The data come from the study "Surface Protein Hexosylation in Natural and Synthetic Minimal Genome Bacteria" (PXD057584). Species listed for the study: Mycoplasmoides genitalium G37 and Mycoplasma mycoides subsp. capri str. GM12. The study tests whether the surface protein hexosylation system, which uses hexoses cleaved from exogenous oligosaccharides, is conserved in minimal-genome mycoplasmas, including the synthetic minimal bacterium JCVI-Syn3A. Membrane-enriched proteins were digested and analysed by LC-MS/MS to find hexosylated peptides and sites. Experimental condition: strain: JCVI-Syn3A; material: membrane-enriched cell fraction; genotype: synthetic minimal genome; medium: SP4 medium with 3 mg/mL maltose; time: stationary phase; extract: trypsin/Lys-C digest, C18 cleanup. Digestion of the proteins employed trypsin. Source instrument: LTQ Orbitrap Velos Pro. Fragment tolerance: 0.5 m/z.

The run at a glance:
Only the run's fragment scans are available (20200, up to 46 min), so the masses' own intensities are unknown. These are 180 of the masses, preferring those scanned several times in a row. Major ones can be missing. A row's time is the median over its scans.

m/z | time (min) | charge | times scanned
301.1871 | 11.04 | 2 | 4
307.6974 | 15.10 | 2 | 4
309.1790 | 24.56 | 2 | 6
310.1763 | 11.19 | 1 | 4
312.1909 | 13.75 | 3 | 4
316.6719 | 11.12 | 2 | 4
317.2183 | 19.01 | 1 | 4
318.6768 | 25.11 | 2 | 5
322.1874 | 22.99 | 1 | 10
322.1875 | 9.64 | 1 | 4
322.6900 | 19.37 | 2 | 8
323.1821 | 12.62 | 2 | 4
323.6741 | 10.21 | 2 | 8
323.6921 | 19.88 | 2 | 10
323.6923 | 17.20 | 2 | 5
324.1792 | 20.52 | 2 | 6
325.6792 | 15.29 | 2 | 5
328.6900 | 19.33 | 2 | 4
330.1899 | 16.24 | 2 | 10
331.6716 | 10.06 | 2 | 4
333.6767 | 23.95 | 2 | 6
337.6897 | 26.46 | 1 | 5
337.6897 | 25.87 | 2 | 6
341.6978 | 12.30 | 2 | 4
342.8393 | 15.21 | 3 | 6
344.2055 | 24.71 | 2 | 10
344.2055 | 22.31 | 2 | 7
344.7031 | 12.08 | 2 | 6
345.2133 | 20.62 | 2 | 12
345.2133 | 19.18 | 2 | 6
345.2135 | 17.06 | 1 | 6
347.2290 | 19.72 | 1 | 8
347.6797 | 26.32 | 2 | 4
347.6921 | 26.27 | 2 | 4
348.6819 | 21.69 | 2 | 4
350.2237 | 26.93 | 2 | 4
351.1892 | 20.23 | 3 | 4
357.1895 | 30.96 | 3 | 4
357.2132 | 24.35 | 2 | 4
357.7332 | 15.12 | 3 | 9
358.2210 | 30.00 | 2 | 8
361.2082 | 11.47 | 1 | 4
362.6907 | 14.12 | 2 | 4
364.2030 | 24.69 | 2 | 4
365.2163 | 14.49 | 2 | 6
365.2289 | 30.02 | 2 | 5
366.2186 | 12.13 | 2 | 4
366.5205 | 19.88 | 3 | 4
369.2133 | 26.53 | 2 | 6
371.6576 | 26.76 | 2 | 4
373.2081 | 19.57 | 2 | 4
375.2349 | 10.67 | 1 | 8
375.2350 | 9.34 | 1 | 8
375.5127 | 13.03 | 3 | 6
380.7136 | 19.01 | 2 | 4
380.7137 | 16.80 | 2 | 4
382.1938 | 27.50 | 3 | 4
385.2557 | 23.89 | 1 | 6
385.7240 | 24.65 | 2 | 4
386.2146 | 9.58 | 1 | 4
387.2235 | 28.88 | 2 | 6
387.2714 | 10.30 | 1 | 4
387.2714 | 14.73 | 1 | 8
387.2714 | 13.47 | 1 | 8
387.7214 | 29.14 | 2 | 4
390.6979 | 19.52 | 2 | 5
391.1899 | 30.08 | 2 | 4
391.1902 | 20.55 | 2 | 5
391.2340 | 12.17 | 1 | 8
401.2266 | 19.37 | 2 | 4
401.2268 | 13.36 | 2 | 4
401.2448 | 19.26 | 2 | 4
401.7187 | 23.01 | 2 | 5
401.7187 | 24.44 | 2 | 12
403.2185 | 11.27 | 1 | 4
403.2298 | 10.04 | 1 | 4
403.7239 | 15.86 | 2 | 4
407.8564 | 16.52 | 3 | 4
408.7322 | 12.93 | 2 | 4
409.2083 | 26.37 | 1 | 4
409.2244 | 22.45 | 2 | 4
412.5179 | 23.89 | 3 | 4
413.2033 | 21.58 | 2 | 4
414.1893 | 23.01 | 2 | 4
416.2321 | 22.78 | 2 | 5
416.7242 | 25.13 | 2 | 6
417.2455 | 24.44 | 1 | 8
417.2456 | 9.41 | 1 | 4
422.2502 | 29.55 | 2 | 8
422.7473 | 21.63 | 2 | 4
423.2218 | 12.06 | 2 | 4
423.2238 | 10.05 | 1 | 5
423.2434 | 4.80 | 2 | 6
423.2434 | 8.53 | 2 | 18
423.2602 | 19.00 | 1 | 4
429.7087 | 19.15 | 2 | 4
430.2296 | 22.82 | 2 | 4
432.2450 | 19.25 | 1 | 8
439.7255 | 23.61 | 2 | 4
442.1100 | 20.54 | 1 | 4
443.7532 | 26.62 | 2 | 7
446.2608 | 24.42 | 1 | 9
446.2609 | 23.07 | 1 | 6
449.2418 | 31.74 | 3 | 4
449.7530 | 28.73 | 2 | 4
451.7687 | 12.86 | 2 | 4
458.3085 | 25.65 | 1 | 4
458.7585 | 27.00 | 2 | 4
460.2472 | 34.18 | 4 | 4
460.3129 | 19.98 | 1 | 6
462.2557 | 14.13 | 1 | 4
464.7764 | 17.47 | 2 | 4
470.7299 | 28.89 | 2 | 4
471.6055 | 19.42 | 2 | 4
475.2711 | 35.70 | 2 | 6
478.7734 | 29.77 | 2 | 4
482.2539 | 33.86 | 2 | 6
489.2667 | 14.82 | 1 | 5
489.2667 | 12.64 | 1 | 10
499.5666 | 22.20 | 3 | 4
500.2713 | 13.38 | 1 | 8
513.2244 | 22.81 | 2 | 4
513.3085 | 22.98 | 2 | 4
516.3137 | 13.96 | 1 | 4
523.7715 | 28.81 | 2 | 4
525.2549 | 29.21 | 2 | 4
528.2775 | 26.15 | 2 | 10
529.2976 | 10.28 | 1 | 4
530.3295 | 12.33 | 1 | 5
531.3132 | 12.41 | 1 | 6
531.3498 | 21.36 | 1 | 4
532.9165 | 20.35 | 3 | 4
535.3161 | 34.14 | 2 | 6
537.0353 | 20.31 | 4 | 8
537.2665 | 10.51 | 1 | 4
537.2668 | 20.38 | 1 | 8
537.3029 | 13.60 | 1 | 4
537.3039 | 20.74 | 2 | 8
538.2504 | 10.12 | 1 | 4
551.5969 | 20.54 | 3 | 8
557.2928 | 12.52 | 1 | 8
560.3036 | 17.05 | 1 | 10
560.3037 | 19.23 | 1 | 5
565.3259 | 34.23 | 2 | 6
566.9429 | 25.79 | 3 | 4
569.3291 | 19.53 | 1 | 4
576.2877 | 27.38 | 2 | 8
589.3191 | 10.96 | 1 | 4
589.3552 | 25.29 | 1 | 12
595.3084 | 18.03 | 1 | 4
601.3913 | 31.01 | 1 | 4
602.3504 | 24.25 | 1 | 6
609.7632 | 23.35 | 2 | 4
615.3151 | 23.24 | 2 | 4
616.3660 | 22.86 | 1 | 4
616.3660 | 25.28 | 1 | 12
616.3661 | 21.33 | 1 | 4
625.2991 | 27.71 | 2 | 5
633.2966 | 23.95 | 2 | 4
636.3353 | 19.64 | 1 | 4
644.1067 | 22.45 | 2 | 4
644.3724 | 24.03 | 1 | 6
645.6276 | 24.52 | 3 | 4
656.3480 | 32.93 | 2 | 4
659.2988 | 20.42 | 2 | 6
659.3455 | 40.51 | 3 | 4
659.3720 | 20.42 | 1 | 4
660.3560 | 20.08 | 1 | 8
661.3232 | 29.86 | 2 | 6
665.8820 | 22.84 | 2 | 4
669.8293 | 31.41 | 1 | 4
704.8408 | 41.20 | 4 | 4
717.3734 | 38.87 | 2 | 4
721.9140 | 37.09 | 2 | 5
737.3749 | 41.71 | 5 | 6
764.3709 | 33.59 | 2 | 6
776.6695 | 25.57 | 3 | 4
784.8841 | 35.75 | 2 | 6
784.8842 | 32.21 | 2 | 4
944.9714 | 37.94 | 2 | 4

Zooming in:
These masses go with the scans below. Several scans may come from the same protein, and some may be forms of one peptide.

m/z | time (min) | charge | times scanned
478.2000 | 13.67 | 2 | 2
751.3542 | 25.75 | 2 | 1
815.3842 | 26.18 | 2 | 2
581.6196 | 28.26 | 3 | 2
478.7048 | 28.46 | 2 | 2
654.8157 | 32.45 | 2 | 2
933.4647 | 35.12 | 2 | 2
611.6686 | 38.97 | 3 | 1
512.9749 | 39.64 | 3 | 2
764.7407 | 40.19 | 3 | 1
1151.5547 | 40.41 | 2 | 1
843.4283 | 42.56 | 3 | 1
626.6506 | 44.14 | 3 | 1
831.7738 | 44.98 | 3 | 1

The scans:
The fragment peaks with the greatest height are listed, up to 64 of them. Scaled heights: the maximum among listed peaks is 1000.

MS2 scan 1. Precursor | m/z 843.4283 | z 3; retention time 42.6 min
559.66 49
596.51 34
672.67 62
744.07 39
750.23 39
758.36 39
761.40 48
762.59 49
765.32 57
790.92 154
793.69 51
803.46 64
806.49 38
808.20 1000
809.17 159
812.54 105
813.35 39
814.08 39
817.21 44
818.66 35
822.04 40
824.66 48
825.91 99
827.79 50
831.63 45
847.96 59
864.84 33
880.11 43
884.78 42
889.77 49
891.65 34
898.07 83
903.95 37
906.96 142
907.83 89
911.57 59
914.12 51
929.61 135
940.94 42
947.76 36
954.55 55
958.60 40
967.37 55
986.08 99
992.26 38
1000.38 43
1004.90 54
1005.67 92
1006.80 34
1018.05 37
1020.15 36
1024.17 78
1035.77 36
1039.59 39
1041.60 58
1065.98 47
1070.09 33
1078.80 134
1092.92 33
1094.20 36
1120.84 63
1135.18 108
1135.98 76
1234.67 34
Identified fragments: y5 at 559.66; y6 at 672.67; y8 or b9 at 906.96; y9 at 1005.67; y9 13C at 1006.80
Potential peptides:
  LLSFLSSTGQEAC[+57.0215]EVAYINALNK (60%)
Protein: Pyruvate dehydrogenase E1 component subunit alpha (pdhA, A0AAE2EIG2, Mycoplasma mycoides), if the peptide is right

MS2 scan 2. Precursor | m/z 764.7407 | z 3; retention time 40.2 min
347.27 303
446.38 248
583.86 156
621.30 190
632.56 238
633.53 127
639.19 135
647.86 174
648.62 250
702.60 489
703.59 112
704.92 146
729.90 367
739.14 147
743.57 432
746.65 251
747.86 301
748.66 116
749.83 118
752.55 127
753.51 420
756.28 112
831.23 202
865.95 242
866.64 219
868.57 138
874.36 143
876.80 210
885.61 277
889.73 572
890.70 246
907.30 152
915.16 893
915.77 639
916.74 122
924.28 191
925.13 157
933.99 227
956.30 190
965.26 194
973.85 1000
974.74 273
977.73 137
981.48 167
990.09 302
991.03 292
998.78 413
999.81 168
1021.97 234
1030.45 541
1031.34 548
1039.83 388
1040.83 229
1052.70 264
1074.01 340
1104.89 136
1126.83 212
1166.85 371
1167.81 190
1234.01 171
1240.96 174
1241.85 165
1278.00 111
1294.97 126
Identified fragments: y3 at 347.27; y4 at 446.38; y10^2+ at 583.86; b11^2+ at 621.30; y6 at 632.56; y6 13C at 633.53; y11^2+ at 647.86; b12^2+ at 702.60; y7-17 or a7 at 743.57; b7-18 at 753.51; b14^2+ at 831.23; b8-17 at 868.57; y15^2+ at 876.80; b8 at 885.61; y8 at 889.73; y8 13C at 890.70; b16-18^2+ at 915.16; b16^2+ at 924.28; b17^2+ at 973.85; y17^2+ at 990.09; b9 at 998.78; b9 13C at 999.81; b18^2+ at 1030.45; y18^2+ at 1039.83; y9 at 1052.70; b19^2+ at 1074.01; b10 at 1126.83; y10 at 1166.85; y10 13C at 1167.81; b11 at 1240.96; b11 13C at 1241.85; y11 at 1294.97
Potential peptides:
  TLVLNTENIQNYEQSVVLSK (99%)
Protein: Small ribosomal subunit protein bS6 (rpsF, Q6MUK4, Mycoplasma mycoides)

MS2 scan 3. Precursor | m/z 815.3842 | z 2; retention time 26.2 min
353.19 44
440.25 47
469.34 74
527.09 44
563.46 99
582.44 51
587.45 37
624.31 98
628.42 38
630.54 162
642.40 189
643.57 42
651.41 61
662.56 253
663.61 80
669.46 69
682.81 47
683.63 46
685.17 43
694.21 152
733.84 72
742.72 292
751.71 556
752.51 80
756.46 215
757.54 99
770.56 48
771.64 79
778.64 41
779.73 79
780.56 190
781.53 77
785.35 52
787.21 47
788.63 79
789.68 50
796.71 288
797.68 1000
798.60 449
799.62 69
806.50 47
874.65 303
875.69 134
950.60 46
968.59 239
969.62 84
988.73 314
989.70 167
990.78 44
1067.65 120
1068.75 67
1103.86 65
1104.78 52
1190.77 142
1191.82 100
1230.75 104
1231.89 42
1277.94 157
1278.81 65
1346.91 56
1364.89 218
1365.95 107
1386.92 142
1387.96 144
Identified fragments: b5 at 440.25; y4 at 563.46; y11-18^2+ at 630.54; b7 at 642.40; b7 13C at 643.57; y5 at 662.56; y5 13C at 663.61; b13^2+ at 694.21; b14^2+ or y13-18^2+ at 742.72; y13^2+ at 751.71; b8 at 756.46; b8 13C at 757.54; y14^2+ at 787.21; y7 at 874.65; y7 13C at 875.69; b10-18 at 950.60; b10 at 968.59; b10 13C at 969.62; y8 at 988.73; y8 13C at 989.70; b11 at 1067.65; b11 13C at 1068.75; y9 at 1103.86; y9 13C at 1104.78; y10 at 1190.77; y10 13C at 1191.82; b12 at 1230.75; b12 13C at 1231.89; y11 at 1277.94; y11 13C at 1278.81; y12-18 at 1346.91; y12 at 1364.89; y12 13C at 1365.95; b13 at 1386.92; b13 13C at 1387.96
Potential peptides:
  GAHSSSDNPDVYRPK (99%)
Protein: Pyruvate dehydrogenase E1 component subunit alpha (pdhA, A0AAE2EIG2, Mycoplasma mycoides)

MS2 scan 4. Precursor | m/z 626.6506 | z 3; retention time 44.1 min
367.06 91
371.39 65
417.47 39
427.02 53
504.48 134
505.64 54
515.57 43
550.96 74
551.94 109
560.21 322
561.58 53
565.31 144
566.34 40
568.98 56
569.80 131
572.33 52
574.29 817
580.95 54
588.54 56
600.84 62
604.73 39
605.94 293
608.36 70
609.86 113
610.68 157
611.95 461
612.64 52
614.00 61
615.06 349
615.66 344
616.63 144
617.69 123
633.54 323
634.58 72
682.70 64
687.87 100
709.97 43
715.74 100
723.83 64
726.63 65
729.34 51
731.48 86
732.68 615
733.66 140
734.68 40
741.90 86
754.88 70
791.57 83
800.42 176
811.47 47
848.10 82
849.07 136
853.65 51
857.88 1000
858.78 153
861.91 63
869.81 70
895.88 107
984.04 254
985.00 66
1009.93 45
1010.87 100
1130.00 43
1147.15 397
Identified fragments: y6^2+ at 367.06; y3 at 417.47; y4 at 504.48; b6 at 515.57; b11^2+ at 574.29; b7-18 at 610.68; y5 at 633.54; y5 13C at 634.58; y11^2+ at 682.70; b14^2+ at 731.48; y6 at 732.68; y6 13C at 733.66; b8 at 741.90; y15^2+ at 861.91; b9 at 869.81; y7 at 895.88; b10 at 984.04; b10 13C at 985.00; y8 at 1009.93
Potential peptides:
  VGTIGSIIQNYVESHNF (99%)
Protein: Methionine aminopeptidase (map, A0AAE2EIU4, Mycoplasma mycoides)

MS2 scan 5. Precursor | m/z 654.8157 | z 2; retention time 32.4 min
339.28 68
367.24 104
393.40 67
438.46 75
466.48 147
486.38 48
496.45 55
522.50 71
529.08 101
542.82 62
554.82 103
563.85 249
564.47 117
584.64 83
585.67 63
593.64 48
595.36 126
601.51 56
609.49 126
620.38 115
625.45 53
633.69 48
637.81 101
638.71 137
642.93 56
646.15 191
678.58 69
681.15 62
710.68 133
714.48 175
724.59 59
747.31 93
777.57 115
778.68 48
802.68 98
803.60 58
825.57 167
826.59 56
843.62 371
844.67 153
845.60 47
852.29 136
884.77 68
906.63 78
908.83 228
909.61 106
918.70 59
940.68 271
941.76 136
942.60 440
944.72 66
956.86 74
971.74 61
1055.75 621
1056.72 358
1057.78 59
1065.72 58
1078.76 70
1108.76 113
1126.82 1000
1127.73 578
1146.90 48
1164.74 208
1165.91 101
Identified fragments: a4 at 339.28; b4 at 367.24; a5 at 438.46; b5 at 466.48; b6 at 595.36; p-18^2+ at 646.15; y5 at 714.48; y6-18 at 825.57; y6 at 843.62; y6 13C at 844.67; y7 at 942.60; b9 at 971.74; y8 at 1055.75; y8 13C at 1056.72
Potential peptides:
  GPVLVEC[+57.0215]DTYR (99%)
Protein: Pyruvate dehydrogenase E1 component subunit alpha (pdhA, A0AAE2EIG2, Mycoplasma mycoides)

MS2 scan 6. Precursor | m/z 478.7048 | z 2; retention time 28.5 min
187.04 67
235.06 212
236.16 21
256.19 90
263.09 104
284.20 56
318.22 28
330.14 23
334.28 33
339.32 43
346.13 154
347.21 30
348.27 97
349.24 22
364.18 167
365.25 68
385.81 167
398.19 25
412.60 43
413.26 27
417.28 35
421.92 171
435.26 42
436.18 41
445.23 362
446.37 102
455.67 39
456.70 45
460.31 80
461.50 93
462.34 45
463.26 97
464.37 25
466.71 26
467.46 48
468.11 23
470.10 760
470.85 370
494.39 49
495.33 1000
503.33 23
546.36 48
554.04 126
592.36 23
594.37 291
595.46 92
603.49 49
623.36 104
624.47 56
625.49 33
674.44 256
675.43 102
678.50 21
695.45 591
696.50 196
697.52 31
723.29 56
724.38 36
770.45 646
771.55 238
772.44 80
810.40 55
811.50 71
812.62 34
Identified fragments: b2 at 187.04; b3 at 334.28; y3-17 at 348.27; y6^2+ at 385.81; b4-18 at 445.23; b4-18 13C at 446.37; b4 at 463.26; b4 13C at 464.37; p-18^2+ at 470.10; y4 at 494.39; b5 at 592.36; y5 at 623.36; y5 13C at 624.47; y6 at 770.45; y6 13C at 771.55; b7 at 810.40
Potential peptides:
  GEFEEM[+15.9949]AK (98%)
Protein: Pyruvate dehydrogenase E1 component subunit alpha (pdhA, A0AAE2EIG2, Mycoplasma mycoides)

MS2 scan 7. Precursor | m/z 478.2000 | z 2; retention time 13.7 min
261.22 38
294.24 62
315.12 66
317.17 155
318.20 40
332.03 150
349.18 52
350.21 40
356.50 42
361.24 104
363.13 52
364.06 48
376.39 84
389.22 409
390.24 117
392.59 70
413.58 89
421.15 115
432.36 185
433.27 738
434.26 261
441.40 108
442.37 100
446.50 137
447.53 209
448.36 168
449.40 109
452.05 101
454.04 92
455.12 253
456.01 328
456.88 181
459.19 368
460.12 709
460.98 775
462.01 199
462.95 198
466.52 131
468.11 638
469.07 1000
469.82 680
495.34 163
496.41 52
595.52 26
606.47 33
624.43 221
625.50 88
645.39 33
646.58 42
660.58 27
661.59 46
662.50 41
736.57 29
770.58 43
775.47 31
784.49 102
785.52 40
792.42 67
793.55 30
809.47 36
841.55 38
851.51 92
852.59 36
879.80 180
Identified fragments: y2 at 294.24; b3-17 at 315.12; b3 at 332.03; y7^2+ at 421.15; b4 at 460.98; b4 13C at 462.01; p-18^2+ at 469.07; y4 at 495.34; y4 13C at 496.41; y5 at 624.43; y5 13C at 625.50; y6 at 784.49; y6 13C at 785.52; b7 at 809.47; y7 at 841.55
Potential peptides:
  NGC[+57.0215]ESNFK (99%)
Protein: Methionine aminopeptidase (map, A0AAE2EIU4, Mycoplasma mycoides)

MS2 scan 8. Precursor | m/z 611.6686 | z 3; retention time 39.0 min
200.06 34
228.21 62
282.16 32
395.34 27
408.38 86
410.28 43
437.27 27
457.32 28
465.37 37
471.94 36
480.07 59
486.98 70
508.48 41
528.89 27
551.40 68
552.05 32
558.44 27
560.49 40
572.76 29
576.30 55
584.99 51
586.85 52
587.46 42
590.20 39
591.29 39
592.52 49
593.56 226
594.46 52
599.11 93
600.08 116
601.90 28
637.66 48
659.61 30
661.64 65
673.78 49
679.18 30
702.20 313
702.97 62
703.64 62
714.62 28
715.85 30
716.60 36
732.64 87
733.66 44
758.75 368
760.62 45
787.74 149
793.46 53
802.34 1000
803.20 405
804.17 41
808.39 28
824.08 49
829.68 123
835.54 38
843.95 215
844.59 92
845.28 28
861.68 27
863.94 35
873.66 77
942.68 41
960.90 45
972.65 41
Identified fragments: b8^2+ at 486.98; y5 at 560.49; y7-18 at 714.62; y7 at 732.64; b6 at 760.62; b14^2+ at 787.74; b15^2+ at 843.95; y8 at 861.68; b7 at 873.66; b8 at 972.65
Potential peptides:
  GFYH[+57.0215]VVIVEATTQAIK (30%)
  [+57.0215]-GFYHVVIVEATTQAIK (25%)
Too few site-determining ions to place the modification firmly.
Protein: Small ribosomal subunit protein bS6 (rpsF, Q6MUK4, Mycoplasma mycoides), if the peptide is right

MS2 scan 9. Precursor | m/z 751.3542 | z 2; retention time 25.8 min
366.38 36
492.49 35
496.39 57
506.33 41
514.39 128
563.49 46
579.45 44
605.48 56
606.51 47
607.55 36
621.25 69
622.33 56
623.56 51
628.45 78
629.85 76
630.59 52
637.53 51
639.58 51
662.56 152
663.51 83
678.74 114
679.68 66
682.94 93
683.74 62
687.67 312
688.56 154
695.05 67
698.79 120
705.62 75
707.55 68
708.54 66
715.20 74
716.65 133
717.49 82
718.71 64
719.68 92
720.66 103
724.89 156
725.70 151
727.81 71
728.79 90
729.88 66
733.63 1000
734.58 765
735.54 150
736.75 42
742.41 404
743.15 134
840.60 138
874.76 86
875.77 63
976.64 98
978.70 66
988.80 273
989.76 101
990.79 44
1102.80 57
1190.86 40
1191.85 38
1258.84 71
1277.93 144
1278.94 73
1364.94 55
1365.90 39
Relative to scan 3, the neutral mass is about 128.06 Da lighter. Shared peaks include scan 3's y4, y5, y7, y8, y10, y11 and y12. Moved by the same mass: that scan's b7 to 514.39 (b5 here), b8 to 628.45 (b6 here), b10 to 840.60 (b8 here), b12 to 1102.80 (b10 here), b13 to 1258.84 (b11 here).
Identified fragments: b5-18 at 496.39; b5 at 514.39; y4 at 563.49; b6 at 628.45; y11^2+ at 639.58; y5 at 662.56; y5 13C at 663.51; b12^2+ at 678.74; y12^2+ at 682.94; b7-18 at 707.55; p-18^2+ at 742.41; b8 at 840.60; y7 at 874.76; y8 at 988.80; y8 13C at 989.76; b10 at 1102.80; y10 at 1190.86; y10 13C at 1191.85; b11 at 1258.84; y11 at 1277.93; y11 13C at 1278.94; y12 at 1364.94; y12 13C at 1365.90
Potential peptides:
  HSSSDNPDVYRPK (99%)
Protein: Pyruvate dehydrogenase E1 component subunit alpha (pdhA, A0AAE2EIG2, Mycoplasma mycoides)

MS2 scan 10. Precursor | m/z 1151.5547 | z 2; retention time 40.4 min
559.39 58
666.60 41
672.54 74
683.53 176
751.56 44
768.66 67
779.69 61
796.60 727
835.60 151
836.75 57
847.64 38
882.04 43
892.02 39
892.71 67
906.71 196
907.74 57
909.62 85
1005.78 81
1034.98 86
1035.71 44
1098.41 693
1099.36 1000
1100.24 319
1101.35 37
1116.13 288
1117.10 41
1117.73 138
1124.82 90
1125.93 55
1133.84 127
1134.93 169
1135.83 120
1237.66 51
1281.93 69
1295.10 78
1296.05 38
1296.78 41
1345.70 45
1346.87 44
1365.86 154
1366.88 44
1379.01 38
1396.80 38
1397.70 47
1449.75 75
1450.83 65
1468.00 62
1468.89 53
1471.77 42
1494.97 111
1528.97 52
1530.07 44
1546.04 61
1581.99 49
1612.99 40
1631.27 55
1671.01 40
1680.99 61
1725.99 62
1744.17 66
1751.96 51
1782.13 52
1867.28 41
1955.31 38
Identified fragments: y5 at 559.39; y6 at 672.54; y12^2+ at 683.53; y7 at 835.60; y7 13C at 836.75; y8 at 906.71; y8 13C at 907.74; a9 at 909.62; y9 at 1005.78; y19^2+ at 1034.98; y20-18^2+ at 1099.36; y10-17 at 1117.73; y10 at 1134.93; y10 13C at 1135.83; y12 at 1365.86; y12 13C at 1366.88; b13 at 1396.80; b14-18 at 1449.75; b14 at 1468.00; b14 13C at 1468.89; y13 at 1494.97; b15-18 at 1612.99; b16-18 at 1725.99; b16 at 1744.17
Potential peptides:
  SFLSSTGQEAC[+57.0215]EVAYINALNK (99%)
Protein: Pyruvate dehydrogenase E1 component subunit alpha (pdhA, A0AAE2EIG2, Mycoplasma mycoides)

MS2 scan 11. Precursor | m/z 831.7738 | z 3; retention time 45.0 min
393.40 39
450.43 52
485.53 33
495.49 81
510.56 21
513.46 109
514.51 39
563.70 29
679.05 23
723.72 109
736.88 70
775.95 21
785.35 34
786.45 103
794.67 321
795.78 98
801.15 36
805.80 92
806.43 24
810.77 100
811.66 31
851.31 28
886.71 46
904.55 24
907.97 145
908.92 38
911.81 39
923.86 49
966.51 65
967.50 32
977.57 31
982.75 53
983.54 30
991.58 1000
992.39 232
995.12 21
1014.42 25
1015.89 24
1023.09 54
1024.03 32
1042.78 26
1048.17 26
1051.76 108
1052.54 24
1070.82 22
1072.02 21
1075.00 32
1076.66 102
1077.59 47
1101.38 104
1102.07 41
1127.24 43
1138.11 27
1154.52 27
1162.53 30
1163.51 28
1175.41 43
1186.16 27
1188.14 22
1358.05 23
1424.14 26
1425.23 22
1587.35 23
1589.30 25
Identified fragments: y3 at 393.40; y4 at 450.43; b6-18 at 495.49; b6 at 513.46; b6 13C at 514.51; y5 at 563.70; y12^2+ at 679.05; y6 at 723.72; y7 at 794.67; y7 13C at 795.78; b9 at 810.77; b9 13C at 811.66; y8 at 907.97; y8 13C at 908.92; b10 at 923.86; y9 at 1070.82; b12 at 1138.11; y22^2+ at 1162.53; b15 at 1424.14; b15 13C at 1425.23
Potential peptides:
  GIATGIPSIIVDGNDYLAC[+57.0215]IGVFK (99%)
Protein: Pyruvate dehydrogenase E1 component subunit alpha (pdhA, A0AAE2EIG2, Mycoplasma mycoides)

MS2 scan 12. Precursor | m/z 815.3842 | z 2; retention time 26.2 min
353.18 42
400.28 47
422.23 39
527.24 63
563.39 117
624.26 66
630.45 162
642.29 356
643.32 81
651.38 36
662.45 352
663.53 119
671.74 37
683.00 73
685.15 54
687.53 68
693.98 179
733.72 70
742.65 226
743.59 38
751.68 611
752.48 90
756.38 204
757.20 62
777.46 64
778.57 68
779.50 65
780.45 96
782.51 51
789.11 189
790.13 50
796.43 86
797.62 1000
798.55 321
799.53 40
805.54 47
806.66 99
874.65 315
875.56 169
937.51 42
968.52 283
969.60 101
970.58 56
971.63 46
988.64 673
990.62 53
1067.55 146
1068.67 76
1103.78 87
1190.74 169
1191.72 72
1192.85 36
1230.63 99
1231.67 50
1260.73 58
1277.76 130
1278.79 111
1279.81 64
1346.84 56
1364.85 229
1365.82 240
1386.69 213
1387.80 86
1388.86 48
The same precursor as scan 3 and at about the same time. The peaks in common include scan 3's y5, y7, y8, y9, y10, y11, y12 and y13^2+.
Identified fragments: b4 at 353.18; y3 at 400.28; b5-18 at 422.23; b6 at 527.24; y4 at 563.39; b7-18 at 624.26; y11-18^2+ at 630.45; b7 at 642.29; b7 13C at 643.32; y5 at 662.45; y5 13C at 663.53; y12^2+ at 683.00; b13^2+ at 693.98; b14^2+ or y13-18^2+ at 742.65; y13^2+ at 751.68; b8 at 756.38; b8 13C at 757.20; y6 at 777.46; p-18^2+ at 806.66; y7 at 874.65; y7 13C at 875.56; b10 at 968.52; b10 13C at 969.60; y8 at 988.64; b11 at 1067.55; b11 13C at 1068.67; y9 at 1103.78; y10 at 1190.74; y10 13C at 1191.72; b12 at 1230.63; b12 13C at 1231.67; y11-17 at 1260.73; y11 at 1277.76; y11 13C at 1278.79; y12-18 at 1346.84; y12 at 1364.85; y12 13C at 1365.82; b13 at 1386.69; b13 13C at 1387.80
Potential peptides:
  GAHSSSDNPDVYRPK (99%)
Protein: Pyruvate dehydrogenase E1 component subunit alpha (pdhA, A0AAE2EIG2, Mycoplasma mycoides)

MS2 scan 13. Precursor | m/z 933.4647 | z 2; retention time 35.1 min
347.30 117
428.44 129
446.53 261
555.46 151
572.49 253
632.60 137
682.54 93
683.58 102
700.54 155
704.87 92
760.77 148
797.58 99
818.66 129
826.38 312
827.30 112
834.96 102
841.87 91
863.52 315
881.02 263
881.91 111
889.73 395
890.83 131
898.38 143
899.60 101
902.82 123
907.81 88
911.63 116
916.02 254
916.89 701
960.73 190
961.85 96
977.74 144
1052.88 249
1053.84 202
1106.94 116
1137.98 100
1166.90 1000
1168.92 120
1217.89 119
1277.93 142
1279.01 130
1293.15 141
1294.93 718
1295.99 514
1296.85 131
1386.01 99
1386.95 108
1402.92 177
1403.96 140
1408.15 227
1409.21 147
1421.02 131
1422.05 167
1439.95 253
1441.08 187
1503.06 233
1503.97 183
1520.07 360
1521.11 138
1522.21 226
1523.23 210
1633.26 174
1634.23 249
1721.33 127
Compared with scan 2, this peptide measures about 426.29 Da lighter. Shared peaks include scan 2's y3, y4, y6, y8, y9, y10 and y11. Moved by the same mass, divided by the ion's charge: that scan's b9 to 572.49 (b5 here), b10 to 700.54 (b6 here), y18^2+ to 826.38 (y14^2+ here).
Identified fragments: y3 at 347.30; y4 at 446.53; b5-17 at 555.46; b5 at 572.49; y6 at 632.60; b6-18 at 682.54; b6-17 at 683.58; b6 at 700.54; y12^2+ at 704.87; y7 at 760.77; b7-17 at 797.58; y14^2+ at 826.38; y8 at 889.73; y8 13C at 890.83; b8-17 at 960.73; b8-17 13C at 961.85; b8 at 977.74; y9 at 1052.88; y9 13C at 1053.84; b9 at 1106.94; y10 at 1166.90; b10-17 at 1217.89; y11-17 at 1277.93; y11-17 13C at 1279.01; y11 at 1294.93; y11 13C at 1295.99; b12-18 at 1402.92; b12-18 13C at 1403.96; y12 at 1408.15; y12 13C at 1409.21; b12 at 1421.02; b13-17 at 1503.06; b13-17 13C at 1503.97; b13 at 1520.07; b13 13C at 1521.11; y13 at 1522.21; y13 13C at 1523.23
Potential peptides:
  NTENIQNYEQSVVLSK (99%)
Protein: Small ribosomal subunit protein bS6 (rpsF, Q6MUK4, Mycoplasma mycoides)

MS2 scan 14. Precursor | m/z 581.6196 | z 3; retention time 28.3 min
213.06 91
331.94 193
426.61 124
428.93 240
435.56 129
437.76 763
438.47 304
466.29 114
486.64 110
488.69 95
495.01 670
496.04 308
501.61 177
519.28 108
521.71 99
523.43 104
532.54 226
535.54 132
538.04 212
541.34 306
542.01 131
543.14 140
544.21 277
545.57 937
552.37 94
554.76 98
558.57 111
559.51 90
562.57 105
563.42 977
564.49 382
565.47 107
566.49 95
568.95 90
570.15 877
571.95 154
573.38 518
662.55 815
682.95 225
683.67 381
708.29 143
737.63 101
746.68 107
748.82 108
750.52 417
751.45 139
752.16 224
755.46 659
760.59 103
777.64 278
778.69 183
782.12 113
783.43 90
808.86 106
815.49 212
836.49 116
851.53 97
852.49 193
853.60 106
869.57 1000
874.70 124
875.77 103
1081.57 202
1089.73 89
Against scan 3, the neutral mass is about 113.08 Da heavier. Shared peaks include that scan's y4, y5 and y7. Moved by the same mass, divided by the ion's charge: scan 3's b7 to 755.46 (b8 here), b8 to 869.57 (b9 here), b10 to 1081.57 (b11 here), b13^2+ to 750.52 (b14^2+ here).
Identified fragments: y5^2+ at 331.94; b9^2+ at 435.56; b5 at 466.29; y8^2+ at 495.01; b11-18^2+ at 532.54; b11^2+ at 541.34; y9^2+ at 552.37; y4 at 563.42; y4 13C at 564.49; y5 at 662.55; y12^2+ at 682.95; b14^2+ at 750.52; b8 at 755.46; y6 at 777.64; y15^2+ at 815.49; b9 at 869.57; y7 at 874.70; b11 at 1081.57
Potential peptides:
  LGAHSSSDNPDVYRPK (99%)
Protein: Pyruvate dehydrogenase E1 component subunit alpha (pdhA, A0AAE2EIG2, Mycoplasma mycoides)

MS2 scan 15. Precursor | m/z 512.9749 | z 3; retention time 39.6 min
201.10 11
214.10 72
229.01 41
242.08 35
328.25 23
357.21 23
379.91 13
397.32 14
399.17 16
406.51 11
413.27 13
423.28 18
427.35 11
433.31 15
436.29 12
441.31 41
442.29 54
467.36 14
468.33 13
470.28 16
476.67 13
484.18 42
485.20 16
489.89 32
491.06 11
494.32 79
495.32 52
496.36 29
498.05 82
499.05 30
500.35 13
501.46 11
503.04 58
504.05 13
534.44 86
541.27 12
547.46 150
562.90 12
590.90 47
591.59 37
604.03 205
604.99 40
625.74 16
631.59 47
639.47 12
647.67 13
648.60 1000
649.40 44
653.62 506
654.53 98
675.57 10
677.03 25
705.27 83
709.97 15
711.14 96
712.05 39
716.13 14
Identified fragments: a2 at 214.10; b2 at 242.08; b3 at 357.21; y10^2+ at 534.44; y11^2+ at 590.90; y12^2+ at 648.60; y13^2+ at 705.27
Potential peptides:
  [+57.0215]-ALDLAIAELKPGIR (80%)
Protein: Methionine aminopeptidase (map, A0AAE2EIU4, Mycoplasma mycoides), if the peptide is right

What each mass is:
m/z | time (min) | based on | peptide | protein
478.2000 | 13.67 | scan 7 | NGC[+57.0215]ESNFK | map
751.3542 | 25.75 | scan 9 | HSSSDNPDVYRPK | pdhA
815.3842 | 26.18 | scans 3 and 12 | GAHSSSDNPDVYRPK | pdhA
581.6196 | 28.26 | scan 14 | LGAHSSSDNPDVYRPK | pdhA
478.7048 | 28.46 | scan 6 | GEFEEM[+15.9949]AK | pdhA
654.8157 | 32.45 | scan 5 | GPVLVEC[+57.0215]DTYR | pdhA
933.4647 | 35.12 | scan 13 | NTENIQNYEQSVVLSK | rpsF
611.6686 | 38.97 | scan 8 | GFYH[+57.0215]VVIVEATTQAIK (only a guess) | rpsF, if the peptide is right
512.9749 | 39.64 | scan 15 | [+57.0215]-ALDLAIAELKPGIR (uncertain) | map, if the peptide is right
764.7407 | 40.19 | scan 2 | TLVLNTENIQNYEQSVVLSK | rpsF
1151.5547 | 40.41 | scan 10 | SFLSSTGQEAC[+57.0215]EVAYINALNK | pdhA
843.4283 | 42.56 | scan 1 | LLSFLSSTGQEAC[+57.0215]EVAYINALNK (uncertain) | pdhA, if the peptide is right
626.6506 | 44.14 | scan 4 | VGTIGSIIQNYVESHNF | map
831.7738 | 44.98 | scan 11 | GIATGIPSIIVDGNDYLAC[+57.0215]IGVFK | pdhA

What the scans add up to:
- Scans 2 and 13: 2 peptides of Small ribosomal subunit protein bS6 (rpsF, Q6MUK4, Mycoplasma mycoides). These scans cover residues 86-105 of its 137 residues. Scan 8 may belong here too.
- Scans 3, 5, 6, 9, 10, 11, 12 and 14: 7 peptides of Pyruvate dehydrogenase E1 component subunit alpha (pdhA, A0AAE2EIG2, Mycoplasma mycoides). These scans cover residues 66-86, 216-239 and 250-284 of its 370 residues. Scan 1 may belong here too.
- Scans 4 and 7: 2 peptides of Methionine aminopeptidase (map, A0AAE2EIU4, Mycoplasma mycoides). These scans cover residues 51-58 and 144-160 of its 251 residues. Scan 15 may belong here too.